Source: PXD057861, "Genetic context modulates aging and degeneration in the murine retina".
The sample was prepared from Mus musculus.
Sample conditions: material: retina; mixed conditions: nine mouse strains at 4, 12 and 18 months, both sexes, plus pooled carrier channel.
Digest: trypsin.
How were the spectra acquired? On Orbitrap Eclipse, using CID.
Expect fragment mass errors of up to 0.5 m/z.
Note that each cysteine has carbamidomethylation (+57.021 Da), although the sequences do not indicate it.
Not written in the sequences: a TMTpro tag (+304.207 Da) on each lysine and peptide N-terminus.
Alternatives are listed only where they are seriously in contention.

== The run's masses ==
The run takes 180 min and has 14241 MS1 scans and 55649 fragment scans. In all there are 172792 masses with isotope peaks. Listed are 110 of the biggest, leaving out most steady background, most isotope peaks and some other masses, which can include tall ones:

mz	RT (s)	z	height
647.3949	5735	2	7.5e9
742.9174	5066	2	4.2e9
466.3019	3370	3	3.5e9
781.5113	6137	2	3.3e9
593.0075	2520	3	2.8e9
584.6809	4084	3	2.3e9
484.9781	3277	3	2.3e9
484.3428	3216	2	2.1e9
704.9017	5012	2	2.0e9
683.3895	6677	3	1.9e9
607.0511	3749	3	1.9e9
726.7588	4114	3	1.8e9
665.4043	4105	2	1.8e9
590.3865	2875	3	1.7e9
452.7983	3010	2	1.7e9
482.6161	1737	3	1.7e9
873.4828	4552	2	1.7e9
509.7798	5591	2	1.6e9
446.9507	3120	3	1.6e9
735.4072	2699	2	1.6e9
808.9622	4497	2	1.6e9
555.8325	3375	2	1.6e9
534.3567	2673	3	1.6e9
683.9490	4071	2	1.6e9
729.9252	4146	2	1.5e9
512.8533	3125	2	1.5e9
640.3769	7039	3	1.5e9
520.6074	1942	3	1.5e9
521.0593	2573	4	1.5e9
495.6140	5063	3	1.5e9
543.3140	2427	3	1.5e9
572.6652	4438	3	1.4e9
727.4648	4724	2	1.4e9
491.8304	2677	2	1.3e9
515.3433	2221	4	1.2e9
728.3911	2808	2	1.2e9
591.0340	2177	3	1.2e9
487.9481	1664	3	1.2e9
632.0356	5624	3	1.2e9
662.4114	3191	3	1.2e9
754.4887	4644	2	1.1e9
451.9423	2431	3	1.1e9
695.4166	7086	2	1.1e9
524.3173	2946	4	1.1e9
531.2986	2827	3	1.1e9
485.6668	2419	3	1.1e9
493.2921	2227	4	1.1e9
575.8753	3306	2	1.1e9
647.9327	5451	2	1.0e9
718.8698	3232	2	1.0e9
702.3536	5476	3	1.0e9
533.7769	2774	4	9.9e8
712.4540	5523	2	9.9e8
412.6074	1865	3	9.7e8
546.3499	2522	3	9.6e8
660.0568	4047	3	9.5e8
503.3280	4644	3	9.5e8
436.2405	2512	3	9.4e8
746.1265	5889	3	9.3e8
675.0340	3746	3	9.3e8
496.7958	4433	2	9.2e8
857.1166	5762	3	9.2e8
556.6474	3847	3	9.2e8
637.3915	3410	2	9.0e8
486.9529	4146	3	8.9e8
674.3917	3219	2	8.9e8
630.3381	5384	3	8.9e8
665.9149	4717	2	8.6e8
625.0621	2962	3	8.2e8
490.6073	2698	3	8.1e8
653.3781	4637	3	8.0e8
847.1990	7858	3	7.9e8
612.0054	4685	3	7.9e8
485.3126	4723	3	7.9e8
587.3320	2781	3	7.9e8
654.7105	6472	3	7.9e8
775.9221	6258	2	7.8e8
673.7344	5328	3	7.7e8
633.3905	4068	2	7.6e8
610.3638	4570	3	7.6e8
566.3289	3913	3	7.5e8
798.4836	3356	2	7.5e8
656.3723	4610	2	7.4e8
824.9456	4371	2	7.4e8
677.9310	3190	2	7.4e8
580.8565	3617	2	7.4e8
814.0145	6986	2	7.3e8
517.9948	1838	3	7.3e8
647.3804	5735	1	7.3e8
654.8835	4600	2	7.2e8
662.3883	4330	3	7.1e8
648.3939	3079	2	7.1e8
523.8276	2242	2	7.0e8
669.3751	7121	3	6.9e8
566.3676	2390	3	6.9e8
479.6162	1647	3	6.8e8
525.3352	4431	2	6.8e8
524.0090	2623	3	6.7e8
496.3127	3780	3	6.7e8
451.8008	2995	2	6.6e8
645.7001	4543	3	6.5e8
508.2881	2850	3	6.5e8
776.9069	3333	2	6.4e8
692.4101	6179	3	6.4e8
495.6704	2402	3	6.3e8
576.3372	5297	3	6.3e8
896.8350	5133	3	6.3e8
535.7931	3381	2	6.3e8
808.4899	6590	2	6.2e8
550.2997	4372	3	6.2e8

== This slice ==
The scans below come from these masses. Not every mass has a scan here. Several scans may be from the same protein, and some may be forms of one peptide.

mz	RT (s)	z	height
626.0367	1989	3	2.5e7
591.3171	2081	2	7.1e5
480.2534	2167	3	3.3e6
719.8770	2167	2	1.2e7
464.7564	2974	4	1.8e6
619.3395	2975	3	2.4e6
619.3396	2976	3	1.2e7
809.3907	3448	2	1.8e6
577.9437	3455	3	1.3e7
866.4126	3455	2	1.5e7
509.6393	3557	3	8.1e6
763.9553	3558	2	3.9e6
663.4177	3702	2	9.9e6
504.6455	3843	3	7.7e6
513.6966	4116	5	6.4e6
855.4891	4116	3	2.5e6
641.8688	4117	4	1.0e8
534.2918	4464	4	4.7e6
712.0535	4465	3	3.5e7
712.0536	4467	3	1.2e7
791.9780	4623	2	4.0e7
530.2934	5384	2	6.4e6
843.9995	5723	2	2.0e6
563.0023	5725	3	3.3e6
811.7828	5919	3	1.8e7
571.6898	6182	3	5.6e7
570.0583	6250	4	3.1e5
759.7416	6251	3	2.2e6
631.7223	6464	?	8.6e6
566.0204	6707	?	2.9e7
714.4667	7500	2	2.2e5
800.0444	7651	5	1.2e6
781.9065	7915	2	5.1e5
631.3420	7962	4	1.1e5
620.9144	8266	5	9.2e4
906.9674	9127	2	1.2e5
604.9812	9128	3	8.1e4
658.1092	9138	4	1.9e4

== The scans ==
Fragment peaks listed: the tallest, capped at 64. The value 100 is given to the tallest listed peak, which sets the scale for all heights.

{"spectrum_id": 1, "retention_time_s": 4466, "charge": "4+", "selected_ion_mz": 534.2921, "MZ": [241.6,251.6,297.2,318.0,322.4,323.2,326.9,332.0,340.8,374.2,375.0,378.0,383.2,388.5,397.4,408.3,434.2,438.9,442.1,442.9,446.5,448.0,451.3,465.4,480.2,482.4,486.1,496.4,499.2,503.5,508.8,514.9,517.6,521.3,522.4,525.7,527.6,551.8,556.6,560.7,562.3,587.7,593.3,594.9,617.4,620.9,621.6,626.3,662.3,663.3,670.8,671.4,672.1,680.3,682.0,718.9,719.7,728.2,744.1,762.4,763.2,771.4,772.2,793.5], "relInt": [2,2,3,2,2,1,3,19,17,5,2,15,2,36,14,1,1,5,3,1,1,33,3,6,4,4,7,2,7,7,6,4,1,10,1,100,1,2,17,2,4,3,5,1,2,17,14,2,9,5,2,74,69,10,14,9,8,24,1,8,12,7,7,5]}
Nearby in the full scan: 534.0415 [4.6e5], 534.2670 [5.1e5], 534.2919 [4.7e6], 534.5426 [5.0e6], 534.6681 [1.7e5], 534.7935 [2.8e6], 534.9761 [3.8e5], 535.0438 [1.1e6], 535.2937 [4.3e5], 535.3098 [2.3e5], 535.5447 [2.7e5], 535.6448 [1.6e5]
Proposed peptides:
* CQSLTEDLEFRK (confidence 0.99)
From: Lamin-B1 (Lmnb1, P14733)
Annotation:
340.8  b3^2+
378.0  y3^2+
397.4  b4^2+
448.0  y8^3+
451.3  y1
465.4  b1
556.6  y6^2+
593.3  b2
620.9  y7^2+
662.3  b3-18 or y8-18^2+
671.4  y8^2+
680.3  b3
682.0  b9-18^2+
718.9  y9-18^2+
728.2  y9^2+
771.4  y10^2+
793.5  b4

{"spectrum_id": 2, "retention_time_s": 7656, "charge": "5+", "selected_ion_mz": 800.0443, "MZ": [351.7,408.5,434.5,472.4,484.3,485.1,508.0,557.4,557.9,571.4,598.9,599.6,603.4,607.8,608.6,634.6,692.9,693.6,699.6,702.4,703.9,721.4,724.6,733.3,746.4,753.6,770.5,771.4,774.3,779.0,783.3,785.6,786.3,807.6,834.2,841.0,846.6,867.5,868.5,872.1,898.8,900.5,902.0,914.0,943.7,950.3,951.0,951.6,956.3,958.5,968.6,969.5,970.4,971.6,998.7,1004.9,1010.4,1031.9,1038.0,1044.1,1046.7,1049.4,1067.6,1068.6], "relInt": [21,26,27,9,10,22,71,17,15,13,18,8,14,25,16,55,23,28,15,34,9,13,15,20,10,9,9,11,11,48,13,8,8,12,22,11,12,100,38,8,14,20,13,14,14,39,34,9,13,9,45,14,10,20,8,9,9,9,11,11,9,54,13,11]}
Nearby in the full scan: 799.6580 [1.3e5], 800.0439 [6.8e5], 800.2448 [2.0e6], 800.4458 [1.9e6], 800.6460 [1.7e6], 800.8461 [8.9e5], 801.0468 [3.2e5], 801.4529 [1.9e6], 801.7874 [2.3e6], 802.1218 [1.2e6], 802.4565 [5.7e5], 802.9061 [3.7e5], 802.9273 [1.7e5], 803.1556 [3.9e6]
Proposed peptides:
* AQVVLQAVTAVQTANTPLSGTTVSESAVTPAQSPVLR (confidence 0.90)
From: Polypyrimidine tract-binding protein 2 (Ptbp2, Q91Z31)
Annotation:
484.3  y4
508.0  b7^2+
571.4  y5
603.4  b3
699.6  y6
702.4  b4
770.5  y7
867.5  y8
868.5  y8 iso1
900.5  y18^2+
943.7  b6
968.6  y9
969.5  y9 iso1
1049.4  y21^2+
1067.6  y10

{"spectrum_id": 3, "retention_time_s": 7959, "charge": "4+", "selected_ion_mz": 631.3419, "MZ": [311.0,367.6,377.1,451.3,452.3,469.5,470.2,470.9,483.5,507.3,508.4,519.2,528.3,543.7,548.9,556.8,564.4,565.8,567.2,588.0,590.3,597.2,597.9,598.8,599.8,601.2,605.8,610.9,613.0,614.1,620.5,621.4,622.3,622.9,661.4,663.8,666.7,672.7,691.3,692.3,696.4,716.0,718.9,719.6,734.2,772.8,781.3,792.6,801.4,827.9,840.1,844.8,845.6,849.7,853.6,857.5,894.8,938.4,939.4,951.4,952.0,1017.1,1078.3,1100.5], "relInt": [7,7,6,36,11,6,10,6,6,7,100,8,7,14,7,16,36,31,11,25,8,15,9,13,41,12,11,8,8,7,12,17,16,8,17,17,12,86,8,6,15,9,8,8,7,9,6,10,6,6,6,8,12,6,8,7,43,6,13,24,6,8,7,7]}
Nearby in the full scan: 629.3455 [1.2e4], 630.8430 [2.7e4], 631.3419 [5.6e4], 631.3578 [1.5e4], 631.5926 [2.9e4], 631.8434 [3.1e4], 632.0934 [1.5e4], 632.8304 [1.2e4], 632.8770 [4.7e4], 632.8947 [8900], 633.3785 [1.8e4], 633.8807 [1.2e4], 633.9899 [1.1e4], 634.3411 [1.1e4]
Proposed peptides:
* YEVQDFQESMQVLLGK (confidence 0.99)
From: A-kinase anchor protein 9 (Akap9, Q70FJ1)
Annotation:
451.3  y1
452.3  y1 iso1
508.4  y2
590.3  y8^2+
597.2  b2
621.4  y3
672.7  b8^2+
696.4  b3
716.0  b9^2+
718.9  y10^2+
781.3  b10^2+
792.6  y11^2+
845.6  b11^2+
894.8  b12^2+
939.4  b5
951.4  b13^2+

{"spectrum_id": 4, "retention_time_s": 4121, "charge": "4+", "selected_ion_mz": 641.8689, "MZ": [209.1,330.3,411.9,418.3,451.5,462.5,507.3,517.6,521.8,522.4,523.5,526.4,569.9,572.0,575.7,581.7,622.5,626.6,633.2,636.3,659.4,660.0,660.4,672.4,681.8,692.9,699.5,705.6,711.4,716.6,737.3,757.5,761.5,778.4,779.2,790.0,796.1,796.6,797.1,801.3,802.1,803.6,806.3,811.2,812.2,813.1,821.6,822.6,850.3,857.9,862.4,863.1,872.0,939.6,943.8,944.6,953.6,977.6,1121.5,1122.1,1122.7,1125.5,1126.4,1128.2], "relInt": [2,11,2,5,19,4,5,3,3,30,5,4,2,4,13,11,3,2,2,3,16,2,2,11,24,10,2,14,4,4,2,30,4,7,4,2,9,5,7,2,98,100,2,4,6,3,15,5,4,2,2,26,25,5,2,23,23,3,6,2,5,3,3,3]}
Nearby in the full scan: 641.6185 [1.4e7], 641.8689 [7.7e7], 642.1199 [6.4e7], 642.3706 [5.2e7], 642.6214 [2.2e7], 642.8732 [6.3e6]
Proposed peptides:
* LYKEELEQTYHAK (confidence 0.99)
From: Lamin-B1 (Lmnb1, P14733)
Annotation:
330.3  y3^2+
418.3  b1
451.5  y1
522.4  y2
523.5  y2 iso1
526.4  y6^2+
572.0  b4^2+
659.4  y3
681.8  b11^3+
692.9  b6^2+
705.6  b12^3+
757.5  b7^2+
821.6  b8^2+
863.1  b9-18^2+
872.0  b9^2+
944.6  b10-18^2+
953.6  b10^2+

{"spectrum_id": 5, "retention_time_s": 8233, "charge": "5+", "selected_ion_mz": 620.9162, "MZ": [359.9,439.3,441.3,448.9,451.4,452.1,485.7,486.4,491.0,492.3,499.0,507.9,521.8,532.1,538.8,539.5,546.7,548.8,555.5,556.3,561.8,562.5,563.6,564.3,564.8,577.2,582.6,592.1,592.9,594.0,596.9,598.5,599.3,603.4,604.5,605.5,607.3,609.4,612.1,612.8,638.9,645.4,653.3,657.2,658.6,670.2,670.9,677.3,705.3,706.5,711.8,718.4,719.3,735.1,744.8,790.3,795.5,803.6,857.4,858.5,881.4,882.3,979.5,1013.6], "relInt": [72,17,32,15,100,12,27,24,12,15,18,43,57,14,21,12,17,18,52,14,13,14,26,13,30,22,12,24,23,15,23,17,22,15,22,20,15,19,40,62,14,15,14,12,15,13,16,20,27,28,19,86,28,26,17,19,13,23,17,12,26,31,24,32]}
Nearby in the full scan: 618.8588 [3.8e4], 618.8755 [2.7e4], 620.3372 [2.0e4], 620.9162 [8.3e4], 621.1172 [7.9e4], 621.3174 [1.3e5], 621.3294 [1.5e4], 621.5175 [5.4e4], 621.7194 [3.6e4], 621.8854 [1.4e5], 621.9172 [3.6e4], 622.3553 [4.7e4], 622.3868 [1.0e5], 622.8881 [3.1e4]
Proposed peptides:
* YFAGNLASGGAAGATSLCFVYPLDFAR (confidence 0.90)
From: ADP/ATP translocase 1 (Slc25a4, P48962) (or a close relative)
Annotation:
359.9  y6^2+
441.3  y7^2+
603.4  y5-18
718.4  y6
719.3  y6 iso1
857.4  b5
881.4  y7

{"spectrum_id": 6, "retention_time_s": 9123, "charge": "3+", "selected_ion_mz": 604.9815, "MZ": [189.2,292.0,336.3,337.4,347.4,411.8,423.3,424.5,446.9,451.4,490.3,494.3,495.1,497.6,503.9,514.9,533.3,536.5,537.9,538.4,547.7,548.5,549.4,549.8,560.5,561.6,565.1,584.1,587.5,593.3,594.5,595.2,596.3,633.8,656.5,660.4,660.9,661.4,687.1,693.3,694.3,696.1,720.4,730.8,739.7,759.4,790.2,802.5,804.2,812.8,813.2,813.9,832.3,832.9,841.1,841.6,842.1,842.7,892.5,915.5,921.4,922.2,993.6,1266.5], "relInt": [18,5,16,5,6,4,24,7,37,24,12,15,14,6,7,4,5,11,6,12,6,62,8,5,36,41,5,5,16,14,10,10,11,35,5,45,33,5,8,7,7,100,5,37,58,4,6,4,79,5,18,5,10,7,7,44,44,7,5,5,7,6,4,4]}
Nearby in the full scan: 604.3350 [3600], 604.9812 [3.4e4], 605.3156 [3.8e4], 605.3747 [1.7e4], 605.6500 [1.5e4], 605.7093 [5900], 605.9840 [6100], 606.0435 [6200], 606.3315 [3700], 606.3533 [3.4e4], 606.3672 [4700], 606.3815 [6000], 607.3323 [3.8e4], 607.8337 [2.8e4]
Proposed peptides:
* GDTDQASNILASFGL (confidence 0.90)
From: Matrin-3 (Matr3, Q8K310)
Annotation:
189.2  y2
336.3  y3
423.3  y4
424.5  y4 iso1
446.9  b6^2+
490.3  b7^2+
494.3  y5
538.4  b8-18^2+
595.2  b9-18^2+ or b9-17^2+
660.4  b10^2+
687.1  b11-18^2+
693.3  b4
696.1  b11^2+
720.4  y7
730.8  b12-18^2+
739.7  b12^2+
804.2  b13-18^2+
813.2  b13^2+
832.3  b14-18^2+
841.6  b14^2+
892.5  b6
921.4  y9

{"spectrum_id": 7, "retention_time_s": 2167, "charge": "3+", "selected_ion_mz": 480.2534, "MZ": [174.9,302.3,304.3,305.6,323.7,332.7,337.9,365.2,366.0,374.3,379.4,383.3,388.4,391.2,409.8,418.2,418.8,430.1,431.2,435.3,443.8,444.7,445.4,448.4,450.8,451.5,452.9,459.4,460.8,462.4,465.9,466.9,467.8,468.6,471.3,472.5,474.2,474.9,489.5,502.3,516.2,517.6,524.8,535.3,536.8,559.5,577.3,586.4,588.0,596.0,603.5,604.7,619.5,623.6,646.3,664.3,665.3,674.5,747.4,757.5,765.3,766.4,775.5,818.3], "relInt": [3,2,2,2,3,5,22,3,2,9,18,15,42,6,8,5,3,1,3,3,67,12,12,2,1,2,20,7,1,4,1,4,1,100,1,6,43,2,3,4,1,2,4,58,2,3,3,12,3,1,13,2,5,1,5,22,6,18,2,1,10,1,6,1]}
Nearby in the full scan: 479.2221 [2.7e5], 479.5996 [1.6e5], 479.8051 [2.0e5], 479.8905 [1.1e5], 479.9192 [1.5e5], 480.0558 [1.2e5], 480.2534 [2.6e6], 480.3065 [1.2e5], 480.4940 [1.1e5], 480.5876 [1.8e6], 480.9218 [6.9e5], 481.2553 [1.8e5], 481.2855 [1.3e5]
Proposed peptides:
* IANATEGSSER (confidence 0.99)
From: Poly(rC)-binding protein 3 (Pcbp3, P57722)
Annotation:
304.3  y2
332.7  y6^2+
337.9  b4^2+
374.3  y7-18^2+ or y3-17
379.4  b5-18^2+
383.3  y7^2+
388.4  b5^2+
391.2  y3
409.8  y8-18^2+
418.2  b1
418.8  y8^2+
443.8  b6-18^2+
452.9  b6^2+
474.2  precursor-18^3+
489.5  b2
524.8  b8^2+
535.3  y5
586.4  b3-17
603.5  b3
664.3  y6
665.3  y6 iso1
674.5  b4
765.3  y7
766.4  y7 iso1
775.5  b5

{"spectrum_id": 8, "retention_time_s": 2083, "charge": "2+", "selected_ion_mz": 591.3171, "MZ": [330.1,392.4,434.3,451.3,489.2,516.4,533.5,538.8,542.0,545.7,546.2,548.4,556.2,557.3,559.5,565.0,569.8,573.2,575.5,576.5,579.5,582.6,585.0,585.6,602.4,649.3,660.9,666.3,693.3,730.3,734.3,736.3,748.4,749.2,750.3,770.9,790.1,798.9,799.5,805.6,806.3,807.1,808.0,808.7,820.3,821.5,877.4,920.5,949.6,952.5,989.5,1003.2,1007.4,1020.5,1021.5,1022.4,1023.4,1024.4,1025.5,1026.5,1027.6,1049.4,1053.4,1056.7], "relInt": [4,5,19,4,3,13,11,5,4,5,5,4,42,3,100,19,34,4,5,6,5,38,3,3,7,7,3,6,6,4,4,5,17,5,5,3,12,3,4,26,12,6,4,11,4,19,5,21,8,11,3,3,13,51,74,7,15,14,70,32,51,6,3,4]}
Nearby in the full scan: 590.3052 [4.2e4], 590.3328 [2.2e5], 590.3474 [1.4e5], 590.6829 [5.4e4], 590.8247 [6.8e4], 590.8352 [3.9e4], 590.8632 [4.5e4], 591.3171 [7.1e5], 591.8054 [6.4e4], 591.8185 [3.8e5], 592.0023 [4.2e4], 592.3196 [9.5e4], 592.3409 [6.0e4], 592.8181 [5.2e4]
Proposed peptides:
* EVCGAVSR (confidence 0.90)
From: Hexokinase HKDC1 (Hkdc1, Q91W97)
Annotation:
434.3  b1
489.2  y5
533.5  b2
582.6  precursor-18^2+
649.3  y6
693.3  b3
730.3  y7-18
748.4  y7
749.2  y7 iso1
750.3  b4
821.5  b5
920.5  b6
989.5  b7-18
1007.4  b7

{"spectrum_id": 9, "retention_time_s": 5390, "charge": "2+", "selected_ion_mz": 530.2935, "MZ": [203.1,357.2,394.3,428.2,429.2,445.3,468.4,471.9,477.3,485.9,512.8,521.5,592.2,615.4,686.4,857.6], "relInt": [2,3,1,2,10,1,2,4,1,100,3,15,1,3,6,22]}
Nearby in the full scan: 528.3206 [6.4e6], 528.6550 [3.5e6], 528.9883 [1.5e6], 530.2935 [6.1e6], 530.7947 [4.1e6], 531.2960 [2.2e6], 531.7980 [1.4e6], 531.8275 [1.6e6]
Proposed peptides:
* YFAGNLA (confidence 0.99)
From: ADP/ATP translocase 1 (Slc25a4, P48962) (or a close relative)
Annotation:
203.1  y2
357.2  y4-17
468.4  b1
521.5  precursor-18^2+
615.4  b2
686.4  b3
857.6  b5

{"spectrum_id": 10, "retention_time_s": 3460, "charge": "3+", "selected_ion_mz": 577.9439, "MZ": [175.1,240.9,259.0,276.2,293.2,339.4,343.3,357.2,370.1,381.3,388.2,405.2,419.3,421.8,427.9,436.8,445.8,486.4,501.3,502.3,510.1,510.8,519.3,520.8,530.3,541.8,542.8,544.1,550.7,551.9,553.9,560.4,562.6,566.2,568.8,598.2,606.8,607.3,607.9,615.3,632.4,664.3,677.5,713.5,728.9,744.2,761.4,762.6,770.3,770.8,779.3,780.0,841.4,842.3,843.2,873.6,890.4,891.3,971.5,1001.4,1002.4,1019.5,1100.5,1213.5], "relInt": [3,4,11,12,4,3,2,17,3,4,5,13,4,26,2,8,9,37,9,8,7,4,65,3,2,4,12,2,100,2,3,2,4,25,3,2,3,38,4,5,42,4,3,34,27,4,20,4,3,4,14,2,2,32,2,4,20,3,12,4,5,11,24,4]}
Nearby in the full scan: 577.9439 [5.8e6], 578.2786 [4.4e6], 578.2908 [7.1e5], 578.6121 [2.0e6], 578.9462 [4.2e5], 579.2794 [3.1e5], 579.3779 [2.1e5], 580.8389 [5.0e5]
Proposed peptides:
* NMYEEEINETR (confidence 0.99)
From: Lamin-B1 (Lmnb1, P14733)
Annotation:
175.1  y1
276.2  y2
357.2  b3^2+
381.3  y6^2+
388.2  y3-17
405.2  y3
419.3  b1
421.8  b4^2+
436.8  y7-18^2+
445.8  y7^2+
486.4  b5^2+
501.3  y8-18^2+ or y4-18
519.3  y4
541.8  b6-18^2+
550.7  b6^2+
607.3  b7^2+
615.3  y5-17
632.4  y5
664.3  b8^2+
713.5  b3
728.9  b9^2+
761.4  y6
779.3  b10^2+
842.3  b4
843.2  b4 iso1
890.4  y7
891.3  y7 iso1
971.5  b5
1001.4  y8-18
1019.5  y8
1100.5  b6
1213.5  b7

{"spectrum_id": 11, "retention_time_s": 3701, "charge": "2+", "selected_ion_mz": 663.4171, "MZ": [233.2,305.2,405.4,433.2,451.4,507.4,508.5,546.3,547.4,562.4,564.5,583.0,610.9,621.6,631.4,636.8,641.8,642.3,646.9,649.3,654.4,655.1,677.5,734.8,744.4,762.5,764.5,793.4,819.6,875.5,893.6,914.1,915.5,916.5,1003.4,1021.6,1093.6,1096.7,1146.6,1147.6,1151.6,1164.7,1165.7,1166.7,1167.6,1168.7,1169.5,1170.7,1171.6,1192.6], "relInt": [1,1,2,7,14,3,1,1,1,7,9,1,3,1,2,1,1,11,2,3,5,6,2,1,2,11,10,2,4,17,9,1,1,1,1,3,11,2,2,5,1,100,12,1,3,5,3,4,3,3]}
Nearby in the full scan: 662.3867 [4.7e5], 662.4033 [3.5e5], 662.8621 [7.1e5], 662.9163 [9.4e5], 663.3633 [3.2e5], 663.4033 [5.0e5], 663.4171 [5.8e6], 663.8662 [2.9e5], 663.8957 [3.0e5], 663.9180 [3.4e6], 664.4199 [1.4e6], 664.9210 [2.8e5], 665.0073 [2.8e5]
Proposed peptides:
* GAESLLK (confidence 0.98)
From: Nesprin-2 (Syne2, Q6ZWQ0)
Annotation:
433.2  b2
451.4  y1
562.4  b3
564.5  y2
649.3  b4
654.4  precursor-18^2+
677.5  y3
762.5  b5
764.5  y4
875.5  b6
893.6  y5

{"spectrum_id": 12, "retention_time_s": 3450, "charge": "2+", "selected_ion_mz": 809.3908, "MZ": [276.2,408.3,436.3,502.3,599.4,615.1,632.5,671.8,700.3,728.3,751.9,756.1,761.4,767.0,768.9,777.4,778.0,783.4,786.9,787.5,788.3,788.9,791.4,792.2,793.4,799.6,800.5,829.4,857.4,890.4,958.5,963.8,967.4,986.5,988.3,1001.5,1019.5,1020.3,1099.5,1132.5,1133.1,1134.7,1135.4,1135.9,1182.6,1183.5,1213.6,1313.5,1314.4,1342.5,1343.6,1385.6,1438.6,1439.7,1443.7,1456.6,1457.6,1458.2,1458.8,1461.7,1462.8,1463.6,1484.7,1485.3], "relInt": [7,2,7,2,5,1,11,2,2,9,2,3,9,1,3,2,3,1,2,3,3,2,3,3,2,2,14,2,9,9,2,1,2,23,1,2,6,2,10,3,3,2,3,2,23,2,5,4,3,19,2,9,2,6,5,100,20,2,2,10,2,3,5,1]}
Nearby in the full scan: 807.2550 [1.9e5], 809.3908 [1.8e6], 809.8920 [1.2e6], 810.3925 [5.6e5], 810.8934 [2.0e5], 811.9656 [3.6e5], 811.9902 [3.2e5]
Relative to scan 10, this peptide measures about 114.04 Da lighter. The peaks in common include that scan's y2, y5, y6, y7 and y8. Shifted by that mass: that scan's b3 to 599.4 (b2 here), b4 to 728.3 (b3 here), b5 to 857.4 (b4 here), b6 to 986.5 (b5 here), b7 to 1099.5 (b6 here).
Proposed peptides:
* MYEEEINETR (confidence 0.99)
From: Lamin-B1 (Lmnb1, P14733)
Annotation:
276.2  y2
408.3  a1
436.3  b1
599.4  b2
632.5  y5
728.3  b3
761.4  y6
800.5  precursor-18^2+
829.4  a4
857.4  b4
890.4  y7
986.5  b5
1019.5  y8
1099.5  b6
1182.6  y9
1183.5  y9 iso1
1213.6  b7
1342.5  b8
1343.6  b8 iso1
1443.7  b9

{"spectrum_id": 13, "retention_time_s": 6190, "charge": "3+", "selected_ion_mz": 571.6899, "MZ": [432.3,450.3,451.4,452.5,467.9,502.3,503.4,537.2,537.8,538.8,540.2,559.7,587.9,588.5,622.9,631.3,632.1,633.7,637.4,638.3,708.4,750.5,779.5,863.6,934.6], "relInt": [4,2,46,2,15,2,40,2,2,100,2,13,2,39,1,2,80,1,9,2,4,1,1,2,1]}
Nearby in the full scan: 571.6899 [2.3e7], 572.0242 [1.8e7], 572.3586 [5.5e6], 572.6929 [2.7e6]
Proposed peptides:
* FLAGGIAAAVSK (confidence 0.99)
From: ADP/ATP translocase 1 (Slc25a4, P48962)
Annotation:
432.3  b6^2+
451.4  y1
452.5  y1 iso1
467.9  b7^2+
503.4  b8^2+
538.8  b9^2+
588.5  b10^2+
631.3  y11^2+
632.1  b11^2+
637.4  y3
638.3  y3 iso1
708.4  y4
750.5  b5
779.5  y5
863.6  b6
934.6  b7

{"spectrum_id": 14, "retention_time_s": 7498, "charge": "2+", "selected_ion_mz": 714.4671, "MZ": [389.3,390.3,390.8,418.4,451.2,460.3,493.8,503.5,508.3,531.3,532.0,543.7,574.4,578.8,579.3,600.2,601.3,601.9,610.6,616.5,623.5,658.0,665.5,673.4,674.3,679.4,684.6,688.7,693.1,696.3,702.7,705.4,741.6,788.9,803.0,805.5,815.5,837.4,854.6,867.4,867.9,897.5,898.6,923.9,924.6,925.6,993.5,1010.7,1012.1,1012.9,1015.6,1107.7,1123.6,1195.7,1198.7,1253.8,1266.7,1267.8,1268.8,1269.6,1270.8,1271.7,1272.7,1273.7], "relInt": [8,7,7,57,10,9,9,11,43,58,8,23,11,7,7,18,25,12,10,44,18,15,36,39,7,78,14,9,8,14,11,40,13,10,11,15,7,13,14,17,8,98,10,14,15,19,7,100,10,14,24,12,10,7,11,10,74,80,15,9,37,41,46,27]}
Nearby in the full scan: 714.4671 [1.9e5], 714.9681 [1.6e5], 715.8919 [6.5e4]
Proposed peptides:
* ILPLLASLQR (confidence 0.99)
From: Lysine-specific demethylase 5B (Kdm5b, Q80Y84)
Annotation:
418.4  b1
531.3  b2
574.4  y5
705.4  precursor-18^2+
741.6  b4
854.6  b5
897.5  y8
898.6  y8 iso1
925.6  b6
993.5  y9-17
1010.7  y9
1107.7  b8-18
1253.8  b9

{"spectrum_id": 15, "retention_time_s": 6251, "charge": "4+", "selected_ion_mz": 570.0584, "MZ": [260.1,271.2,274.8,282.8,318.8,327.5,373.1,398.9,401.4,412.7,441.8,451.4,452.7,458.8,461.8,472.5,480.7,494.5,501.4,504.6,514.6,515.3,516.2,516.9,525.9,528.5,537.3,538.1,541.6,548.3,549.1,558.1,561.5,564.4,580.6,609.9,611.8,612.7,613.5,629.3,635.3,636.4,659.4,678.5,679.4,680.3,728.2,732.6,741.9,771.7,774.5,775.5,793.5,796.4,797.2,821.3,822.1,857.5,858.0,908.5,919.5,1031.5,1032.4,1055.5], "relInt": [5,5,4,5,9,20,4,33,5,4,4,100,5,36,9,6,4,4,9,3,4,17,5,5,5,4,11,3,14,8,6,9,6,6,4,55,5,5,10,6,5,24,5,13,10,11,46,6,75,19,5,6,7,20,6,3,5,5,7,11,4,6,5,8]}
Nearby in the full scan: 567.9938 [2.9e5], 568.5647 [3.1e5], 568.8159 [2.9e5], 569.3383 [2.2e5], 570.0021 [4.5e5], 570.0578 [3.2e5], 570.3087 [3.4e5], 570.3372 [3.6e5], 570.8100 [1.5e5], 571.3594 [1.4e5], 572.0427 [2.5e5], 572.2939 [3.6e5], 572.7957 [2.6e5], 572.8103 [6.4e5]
Proposed peptides:
* EMACPYSVLVSGDIK (confidence 0.99)
From: Protein FAM98B (Fam98b, Q80VD1)
Annotation:
318.8  b3^2+
398.9  b4^2+
451.4  y1
461.8  y6^2+
537.3  a2
564.4  y2
636.4  b3
678.5  b9^2+
728.2  b10^2+
741.9  y11^2+
771.7  b11^2+
796.4  b4
797.2  b4 iso1

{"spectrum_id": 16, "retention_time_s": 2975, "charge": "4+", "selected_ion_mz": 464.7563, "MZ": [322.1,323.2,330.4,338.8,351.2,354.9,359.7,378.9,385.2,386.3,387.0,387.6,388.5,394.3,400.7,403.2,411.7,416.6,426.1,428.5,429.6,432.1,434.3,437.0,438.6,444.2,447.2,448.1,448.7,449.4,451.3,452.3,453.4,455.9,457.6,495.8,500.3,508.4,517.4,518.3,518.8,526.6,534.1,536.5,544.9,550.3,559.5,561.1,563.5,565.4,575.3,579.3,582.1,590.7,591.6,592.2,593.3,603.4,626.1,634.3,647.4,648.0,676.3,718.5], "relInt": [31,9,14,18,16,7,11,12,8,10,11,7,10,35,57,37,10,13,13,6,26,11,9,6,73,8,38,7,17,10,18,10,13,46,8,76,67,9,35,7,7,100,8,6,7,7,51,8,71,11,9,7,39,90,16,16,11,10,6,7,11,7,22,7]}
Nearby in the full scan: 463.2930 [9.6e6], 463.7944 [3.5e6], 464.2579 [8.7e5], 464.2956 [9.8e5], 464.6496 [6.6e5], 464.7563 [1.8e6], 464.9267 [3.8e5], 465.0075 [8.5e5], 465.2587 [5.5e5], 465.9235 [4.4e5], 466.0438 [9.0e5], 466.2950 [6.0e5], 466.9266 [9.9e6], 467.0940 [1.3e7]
Proposed peptides:
* EELEQTYHAK (confidence 0.95)
From: Lamin-B1 (Lmnb1, P14733)
Annotation:
394.3  y7^3+
434.3  b1
451.3  y1
526.6  y6^2+
563.5  b2
647.4  y8^2+
676.3  b3

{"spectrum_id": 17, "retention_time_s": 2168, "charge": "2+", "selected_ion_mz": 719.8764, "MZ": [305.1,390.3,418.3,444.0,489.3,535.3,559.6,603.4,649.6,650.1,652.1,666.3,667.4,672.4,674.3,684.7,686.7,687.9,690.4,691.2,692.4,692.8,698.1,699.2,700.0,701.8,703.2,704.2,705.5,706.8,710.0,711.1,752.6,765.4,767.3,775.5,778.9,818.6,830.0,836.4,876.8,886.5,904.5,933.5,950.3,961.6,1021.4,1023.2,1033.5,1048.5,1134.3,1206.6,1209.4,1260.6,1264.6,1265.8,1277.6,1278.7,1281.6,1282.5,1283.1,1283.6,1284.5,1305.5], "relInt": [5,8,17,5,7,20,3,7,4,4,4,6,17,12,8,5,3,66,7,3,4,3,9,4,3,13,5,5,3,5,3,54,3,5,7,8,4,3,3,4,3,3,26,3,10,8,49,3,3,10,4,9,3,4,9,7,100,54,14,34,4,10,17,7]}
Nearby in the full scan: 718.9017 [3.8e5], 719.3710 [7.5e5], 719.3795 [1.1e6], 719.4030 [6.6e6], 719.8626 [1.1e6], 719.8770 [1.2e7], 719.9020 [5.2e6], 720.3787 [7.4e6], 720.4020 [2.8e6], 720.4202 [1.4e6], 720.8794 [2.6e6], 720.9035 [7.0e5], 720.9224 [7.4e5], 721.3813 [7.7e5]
Same neutral mass as scan 7, in a different charge state and at about the same time. Shared peaks include that scan's b1, b2, b3, b4, b5, y5 and y7.
Proposed peptides:
* IANATEGSSER (confidence 0.99)
From: Poly(rC)-binding protein 3 (Pcbp3, P57722)
Annotation:
390.3  a1
418.3  b1
489.3  b2
535.3  y5
603.4  b3
674.3  b4
711.1  precursor-18^2+
765.4  y7
775.5  b5
836.4  y8
886.5  b6-18
904.5  b6
950.3  y9
961.6  b7
1021.4  y10
1048.5  b8
1264.6  b10

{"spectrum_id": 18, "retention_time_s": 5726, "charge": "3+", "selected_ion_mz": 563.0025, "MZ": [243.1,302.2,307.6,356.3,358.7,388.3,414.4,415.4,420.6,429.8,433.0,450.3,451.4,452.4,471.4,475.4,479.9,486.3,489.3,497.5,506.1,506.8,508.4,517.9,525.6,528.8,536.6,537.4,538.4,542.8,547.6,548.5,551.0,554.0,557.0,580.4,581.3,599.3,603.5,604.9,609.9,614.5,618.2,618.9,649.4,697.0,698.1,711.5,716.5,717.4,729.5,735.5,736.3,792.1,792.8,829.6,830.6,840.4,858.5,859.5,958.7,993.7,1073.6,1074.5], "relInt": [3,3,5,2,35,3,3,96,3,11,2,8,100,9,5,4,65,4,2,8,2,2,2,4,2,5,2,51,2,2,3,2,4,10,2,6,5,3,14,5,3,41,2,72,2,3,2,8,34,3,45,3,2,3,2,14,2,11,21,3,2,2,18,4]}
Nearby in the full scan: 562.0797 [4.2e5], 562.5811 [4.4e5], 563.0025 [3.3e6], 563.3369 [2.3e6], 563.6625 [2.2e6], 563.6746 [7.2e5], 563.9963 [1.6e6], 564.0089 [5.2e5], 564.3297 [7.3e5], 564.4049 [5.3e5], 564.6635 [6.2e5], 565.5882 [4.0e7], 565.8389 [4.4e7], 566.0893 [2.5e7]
Proposed peptides:
* AVQLLEDYK (confidence 0.99)
From: Sideroflexin-5 (Sfxn5, Q925N0)
Annotation:
358.7  b4^2+
415.4  b5^2+
429.8  y4^2+
451.4  y1
452.4  y1 iso1
475.4  b2
479.9  b6^2+
486.3  y5^2+
537.4  b7^2+
603.5  b3
609.9  b8-18^2+
614.5  y2
618.9  b8^2+
711.5  y3-18
716.5  b4
717.4  b4 iso1
729.5  y3
829.6  b5
830.6  b5 iso1
840.4  y4-18
858.5  y4
859.5  y4 iso1
958.7  b6
1073.6  b7
1074.5  b7 iso1

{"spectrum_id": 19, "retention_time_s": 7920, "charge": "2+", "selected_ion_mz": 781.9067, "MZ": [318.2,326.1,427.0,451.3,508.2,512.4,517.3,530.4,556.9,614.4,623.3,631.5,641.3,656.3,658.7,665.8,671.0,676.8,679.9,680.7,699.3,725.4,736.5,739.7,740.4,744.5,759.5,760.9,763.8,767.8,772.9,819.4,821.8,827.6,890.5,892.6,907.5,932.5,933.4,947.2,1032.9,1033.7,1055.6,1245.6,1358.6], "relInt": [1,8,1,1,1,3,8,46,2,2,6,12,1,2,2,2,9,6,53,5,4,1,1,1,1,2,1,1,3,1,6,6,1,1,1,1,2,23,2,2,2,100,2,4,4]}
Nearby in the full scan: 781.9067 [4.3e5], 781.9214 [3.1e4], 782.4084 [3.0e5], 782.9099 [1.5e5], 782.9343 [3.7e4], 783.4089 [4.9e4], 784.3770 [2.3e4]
Proposed peptides:
* TYSYLTPDLW (confidence 0.99)
From: Small ribosomal subunit protein uS5 (Rps2, P25444)
Annotation:
512.4  y4-18
530.4  y4
631.5  y5
744.5  y6
772.9  precursor-18^2+
819.4  b4
932.5  b5
933.4  b5 iso1
1033.7  b6
1245.6  b8
1358.6  b9

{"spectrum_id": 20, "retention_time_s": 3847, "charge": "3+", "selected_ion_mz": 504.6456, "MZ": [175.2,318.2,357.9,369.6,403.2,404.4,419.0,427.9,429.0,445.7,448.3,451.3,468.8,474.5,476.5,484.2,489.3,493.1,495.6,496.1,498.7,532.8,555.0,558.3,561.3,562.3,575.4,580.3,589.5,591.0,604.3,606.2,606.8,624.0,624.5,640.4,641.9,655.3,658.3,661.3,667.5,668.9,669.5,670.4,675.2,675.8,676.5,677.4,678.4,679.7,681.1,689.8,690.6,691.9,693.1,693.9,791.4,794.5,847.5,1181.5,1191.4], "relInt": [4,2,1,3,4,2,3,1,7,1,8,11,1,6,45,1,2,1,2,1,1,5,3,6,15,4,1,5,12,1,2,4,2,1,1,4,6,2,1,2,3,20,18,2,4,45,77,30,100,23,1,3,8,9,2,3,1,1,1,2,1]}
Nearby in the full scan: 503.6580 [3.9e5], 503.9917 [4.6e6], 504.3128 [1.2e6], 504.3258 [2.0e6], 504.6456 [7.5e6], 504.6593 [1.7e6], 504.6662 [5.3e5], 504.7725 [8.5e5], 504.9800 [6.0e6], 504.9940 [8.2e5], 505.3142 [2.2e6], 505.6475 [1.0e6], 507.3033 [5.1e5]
Proposed peptides:
* VKDILCR (confidence 0.99)
From: Protein FAM98B (Fam98b, Q80VD1)
Annotation:
175.2  y1
318.2  y2-17
419.0  b2^2+
448.3  y3
476.5  b3^2+
532.8  b4^2+
555.0  y6^2+
561.3  y4
562.3  y4 iso1
589.5  b5^2+
669.5  b6^2+
676.5  y5
677.4  y5 iso1

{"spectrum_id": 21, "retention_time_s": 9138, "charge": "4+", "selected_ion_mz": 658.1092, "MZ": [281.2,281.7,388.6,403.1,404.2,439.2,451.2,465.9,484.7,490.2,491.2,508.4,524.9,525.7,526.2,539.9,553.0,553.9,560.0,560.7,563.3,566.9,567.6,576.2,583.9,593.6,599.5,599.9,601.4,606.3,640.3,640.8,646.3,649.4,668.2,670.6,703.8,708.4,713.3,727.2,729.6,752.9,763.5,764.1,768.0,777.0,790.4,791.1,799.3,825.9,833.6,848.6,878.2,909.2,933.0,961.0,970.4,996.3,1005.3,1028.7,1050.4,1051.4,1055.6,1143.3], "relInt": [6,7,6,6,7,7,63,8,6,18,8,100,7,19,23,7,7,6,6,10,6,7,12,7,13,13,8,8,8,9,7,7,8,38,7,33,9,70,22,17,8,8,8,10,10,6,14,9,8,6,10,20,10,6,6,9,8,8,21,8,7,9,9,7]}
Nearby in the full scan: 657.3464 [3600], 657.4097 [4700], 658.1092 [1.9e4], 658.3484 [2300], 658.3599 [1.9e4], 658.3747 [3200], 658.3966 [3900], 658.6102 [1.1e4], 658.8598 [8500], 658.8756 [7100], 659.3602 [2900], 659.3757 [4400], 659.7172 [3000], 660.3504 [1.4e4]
Proposed peptides:
* VSAGNDMACLTTDLLAALGK (confidence 0.99)
From: Terminal uridylyltransferase 4 (Tut4, B2RX14)
Annotation:
404.2  b1
451.2  y1
508.4  y2
553.0  y8^2+
601.4  b4-18
713.3  b11^2+
763.5  y5 or b12^2+
790.4  y12^2+
848.6  b6
1005.3  b17^2+

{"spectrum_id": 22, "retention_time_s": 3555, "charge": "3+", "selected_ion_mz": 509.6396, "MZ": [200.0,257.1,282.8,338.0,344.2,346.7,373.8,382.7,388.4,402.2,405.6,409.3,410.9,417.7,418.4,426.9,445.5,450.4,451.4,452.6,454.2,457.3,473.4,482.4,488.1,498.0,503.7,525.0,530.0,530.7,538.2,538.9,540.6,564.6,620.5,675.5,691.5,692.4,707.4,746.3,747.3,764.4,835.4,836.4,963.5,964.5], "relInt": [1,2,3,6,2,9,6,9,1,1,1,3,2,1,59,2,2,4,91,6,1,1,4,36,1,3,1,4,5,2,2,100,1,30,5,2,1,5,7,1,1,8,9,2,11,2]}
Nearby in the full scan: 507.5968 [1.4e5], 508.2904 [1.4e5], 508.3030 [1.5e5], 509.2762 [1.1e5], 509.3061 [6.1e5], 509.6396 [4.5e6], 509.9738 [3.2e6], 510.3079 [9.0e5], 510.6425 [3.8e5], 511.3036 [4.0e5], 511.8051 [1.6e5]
Proposed peptides:
* SDLSGAQIK (confidence 0.99)
From: Lamin-B1 (Lmnb1, P14733)
Annotation:
282.8  y2^2+
346.7  y3^2+
382.7  b5^2+ or y4^2+
409.3  b6-18^2+
410.9  y5^2+
418.4  b6^2+
451.4  y1
452.6  y1 iso1
473.4  b7-18^2+
482.4  b7^2+
530.0  b8-18^2+
538.9  b8^2+
564.6  y2
620.5  b3
675.5  y3-17
692.4  y3
707.4  b4
764.4  b5
835.4  b6
836.4  b6 iso1
963.5  b7
964.5  b7 iso1

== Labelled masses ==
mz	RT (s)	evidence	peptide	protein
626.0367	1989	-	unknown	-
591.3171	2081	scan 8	EVCGAVSR	Hkdc1
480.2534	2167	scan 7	IANATEGSSER	Pcbp3
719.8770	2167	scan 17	IANATEGSSER	Pcbp3
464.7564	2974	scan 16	EELEQTYHAK	Lmnb1
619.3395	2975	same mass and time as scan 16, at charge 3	EELEQTYHAK	Lmnb1
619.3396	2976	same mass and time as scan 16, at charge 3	EELEQTYHAK	Lmnb1
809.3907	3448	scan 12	MYEEEINETR	Lmnb1
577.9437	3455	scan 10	NMYEEEINETR	Lmnb1
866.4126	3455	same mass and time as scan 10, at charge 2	NMYEEEINETR	Lmnb1
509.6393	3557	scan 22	SDLSGAQIK	Lmnb1
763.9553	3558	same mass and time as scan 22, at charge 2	SDLSGAQIK	Lmnb1
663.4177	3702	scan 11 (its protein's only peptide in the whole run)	GAESLLK	Syne2 (rests on one peptide)
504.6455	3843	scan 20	VKDILCR	Fam98b
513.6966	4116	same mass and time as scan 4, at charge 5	LYKEELEQTYHAK	Lmnb1
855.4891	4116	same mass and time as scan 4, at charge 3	LYKEELEQTYHAK	Lmnb1
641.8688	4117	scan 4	LYKEELEQTYHAK	Lmnb1
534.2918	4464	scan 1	CQSLTEDLEFRK	Lmnb1
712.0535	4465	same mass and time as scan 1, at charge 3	CQSLTEDLEFRK	Lmnb1
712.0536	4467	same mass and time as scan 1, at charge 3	CQSLTEDLEFRK	Lmnb1
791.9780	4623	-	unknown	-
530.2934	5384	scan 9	YFAGNLA	Slc25a4 (or a close relative)
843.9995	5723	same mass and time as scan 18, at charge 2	AVQLLEDYK	Sfxn5
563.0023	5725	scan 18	AVQLLEDYK	Sfxn5
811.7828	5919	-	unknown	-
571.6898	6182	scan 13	FLAGGIAAAVSK	Slc25a4
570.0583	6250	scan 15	EMACPYSVLVSGDIK	Fam98b
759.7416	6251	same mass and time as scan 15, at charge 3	EMACPYSVLVSGDIK	Fam98b
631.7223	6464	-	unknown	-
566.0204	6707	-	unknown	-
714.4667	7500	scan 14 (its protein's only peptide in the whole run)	ILPLLASLQR	Kdm5b (rests on one peptide)
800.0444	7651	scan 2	AQVVLQAVTAVQTANTPLSGTTVSESAVTPAQSPVLR	Ptbp2
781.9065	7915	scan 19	TYSYLTPDLW	Rps2
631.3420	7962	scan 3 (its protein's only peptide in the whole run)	YEVQDFQESMQVLLGK	Akap9 (rests on one peptide)
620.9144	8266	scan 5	YFAGNLASGGAAGATSLCFVYPLDFAR	Slc25a4 (or a close relative)
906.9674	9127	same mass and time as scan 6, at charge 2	GDTDQASNILASFGL	Matr3
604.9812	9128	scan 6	GDTDQASNILASFGL	Matr3
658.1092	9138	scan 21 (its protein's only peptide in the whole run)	VSAGNDMACLTTDLLAALGK	Tut4 (rests on one peptide)

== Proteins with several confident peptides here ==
- Scans 1, 4, 10, 12, 16 and 22: 6 peptides of Lamin-B1 (Lmnb1, P14733). These scans cover residues 127-135, 199-221 and 260-272 of its 588 residues.
- Scans 5, 9 and 13: 3 peptides of ADP/ATP translocase 1 (Slc25a4, P48962). These scans cover residues 12-23 and 112-138 of its 298 residues. 2 of the peptides could also come from a close relative.
- Scans 15 and 20: 2 peptides of Protein FAM98B (Fam98b, Q80VD1). These scans cover residues 90-104 and 178-184 of its 429 residues.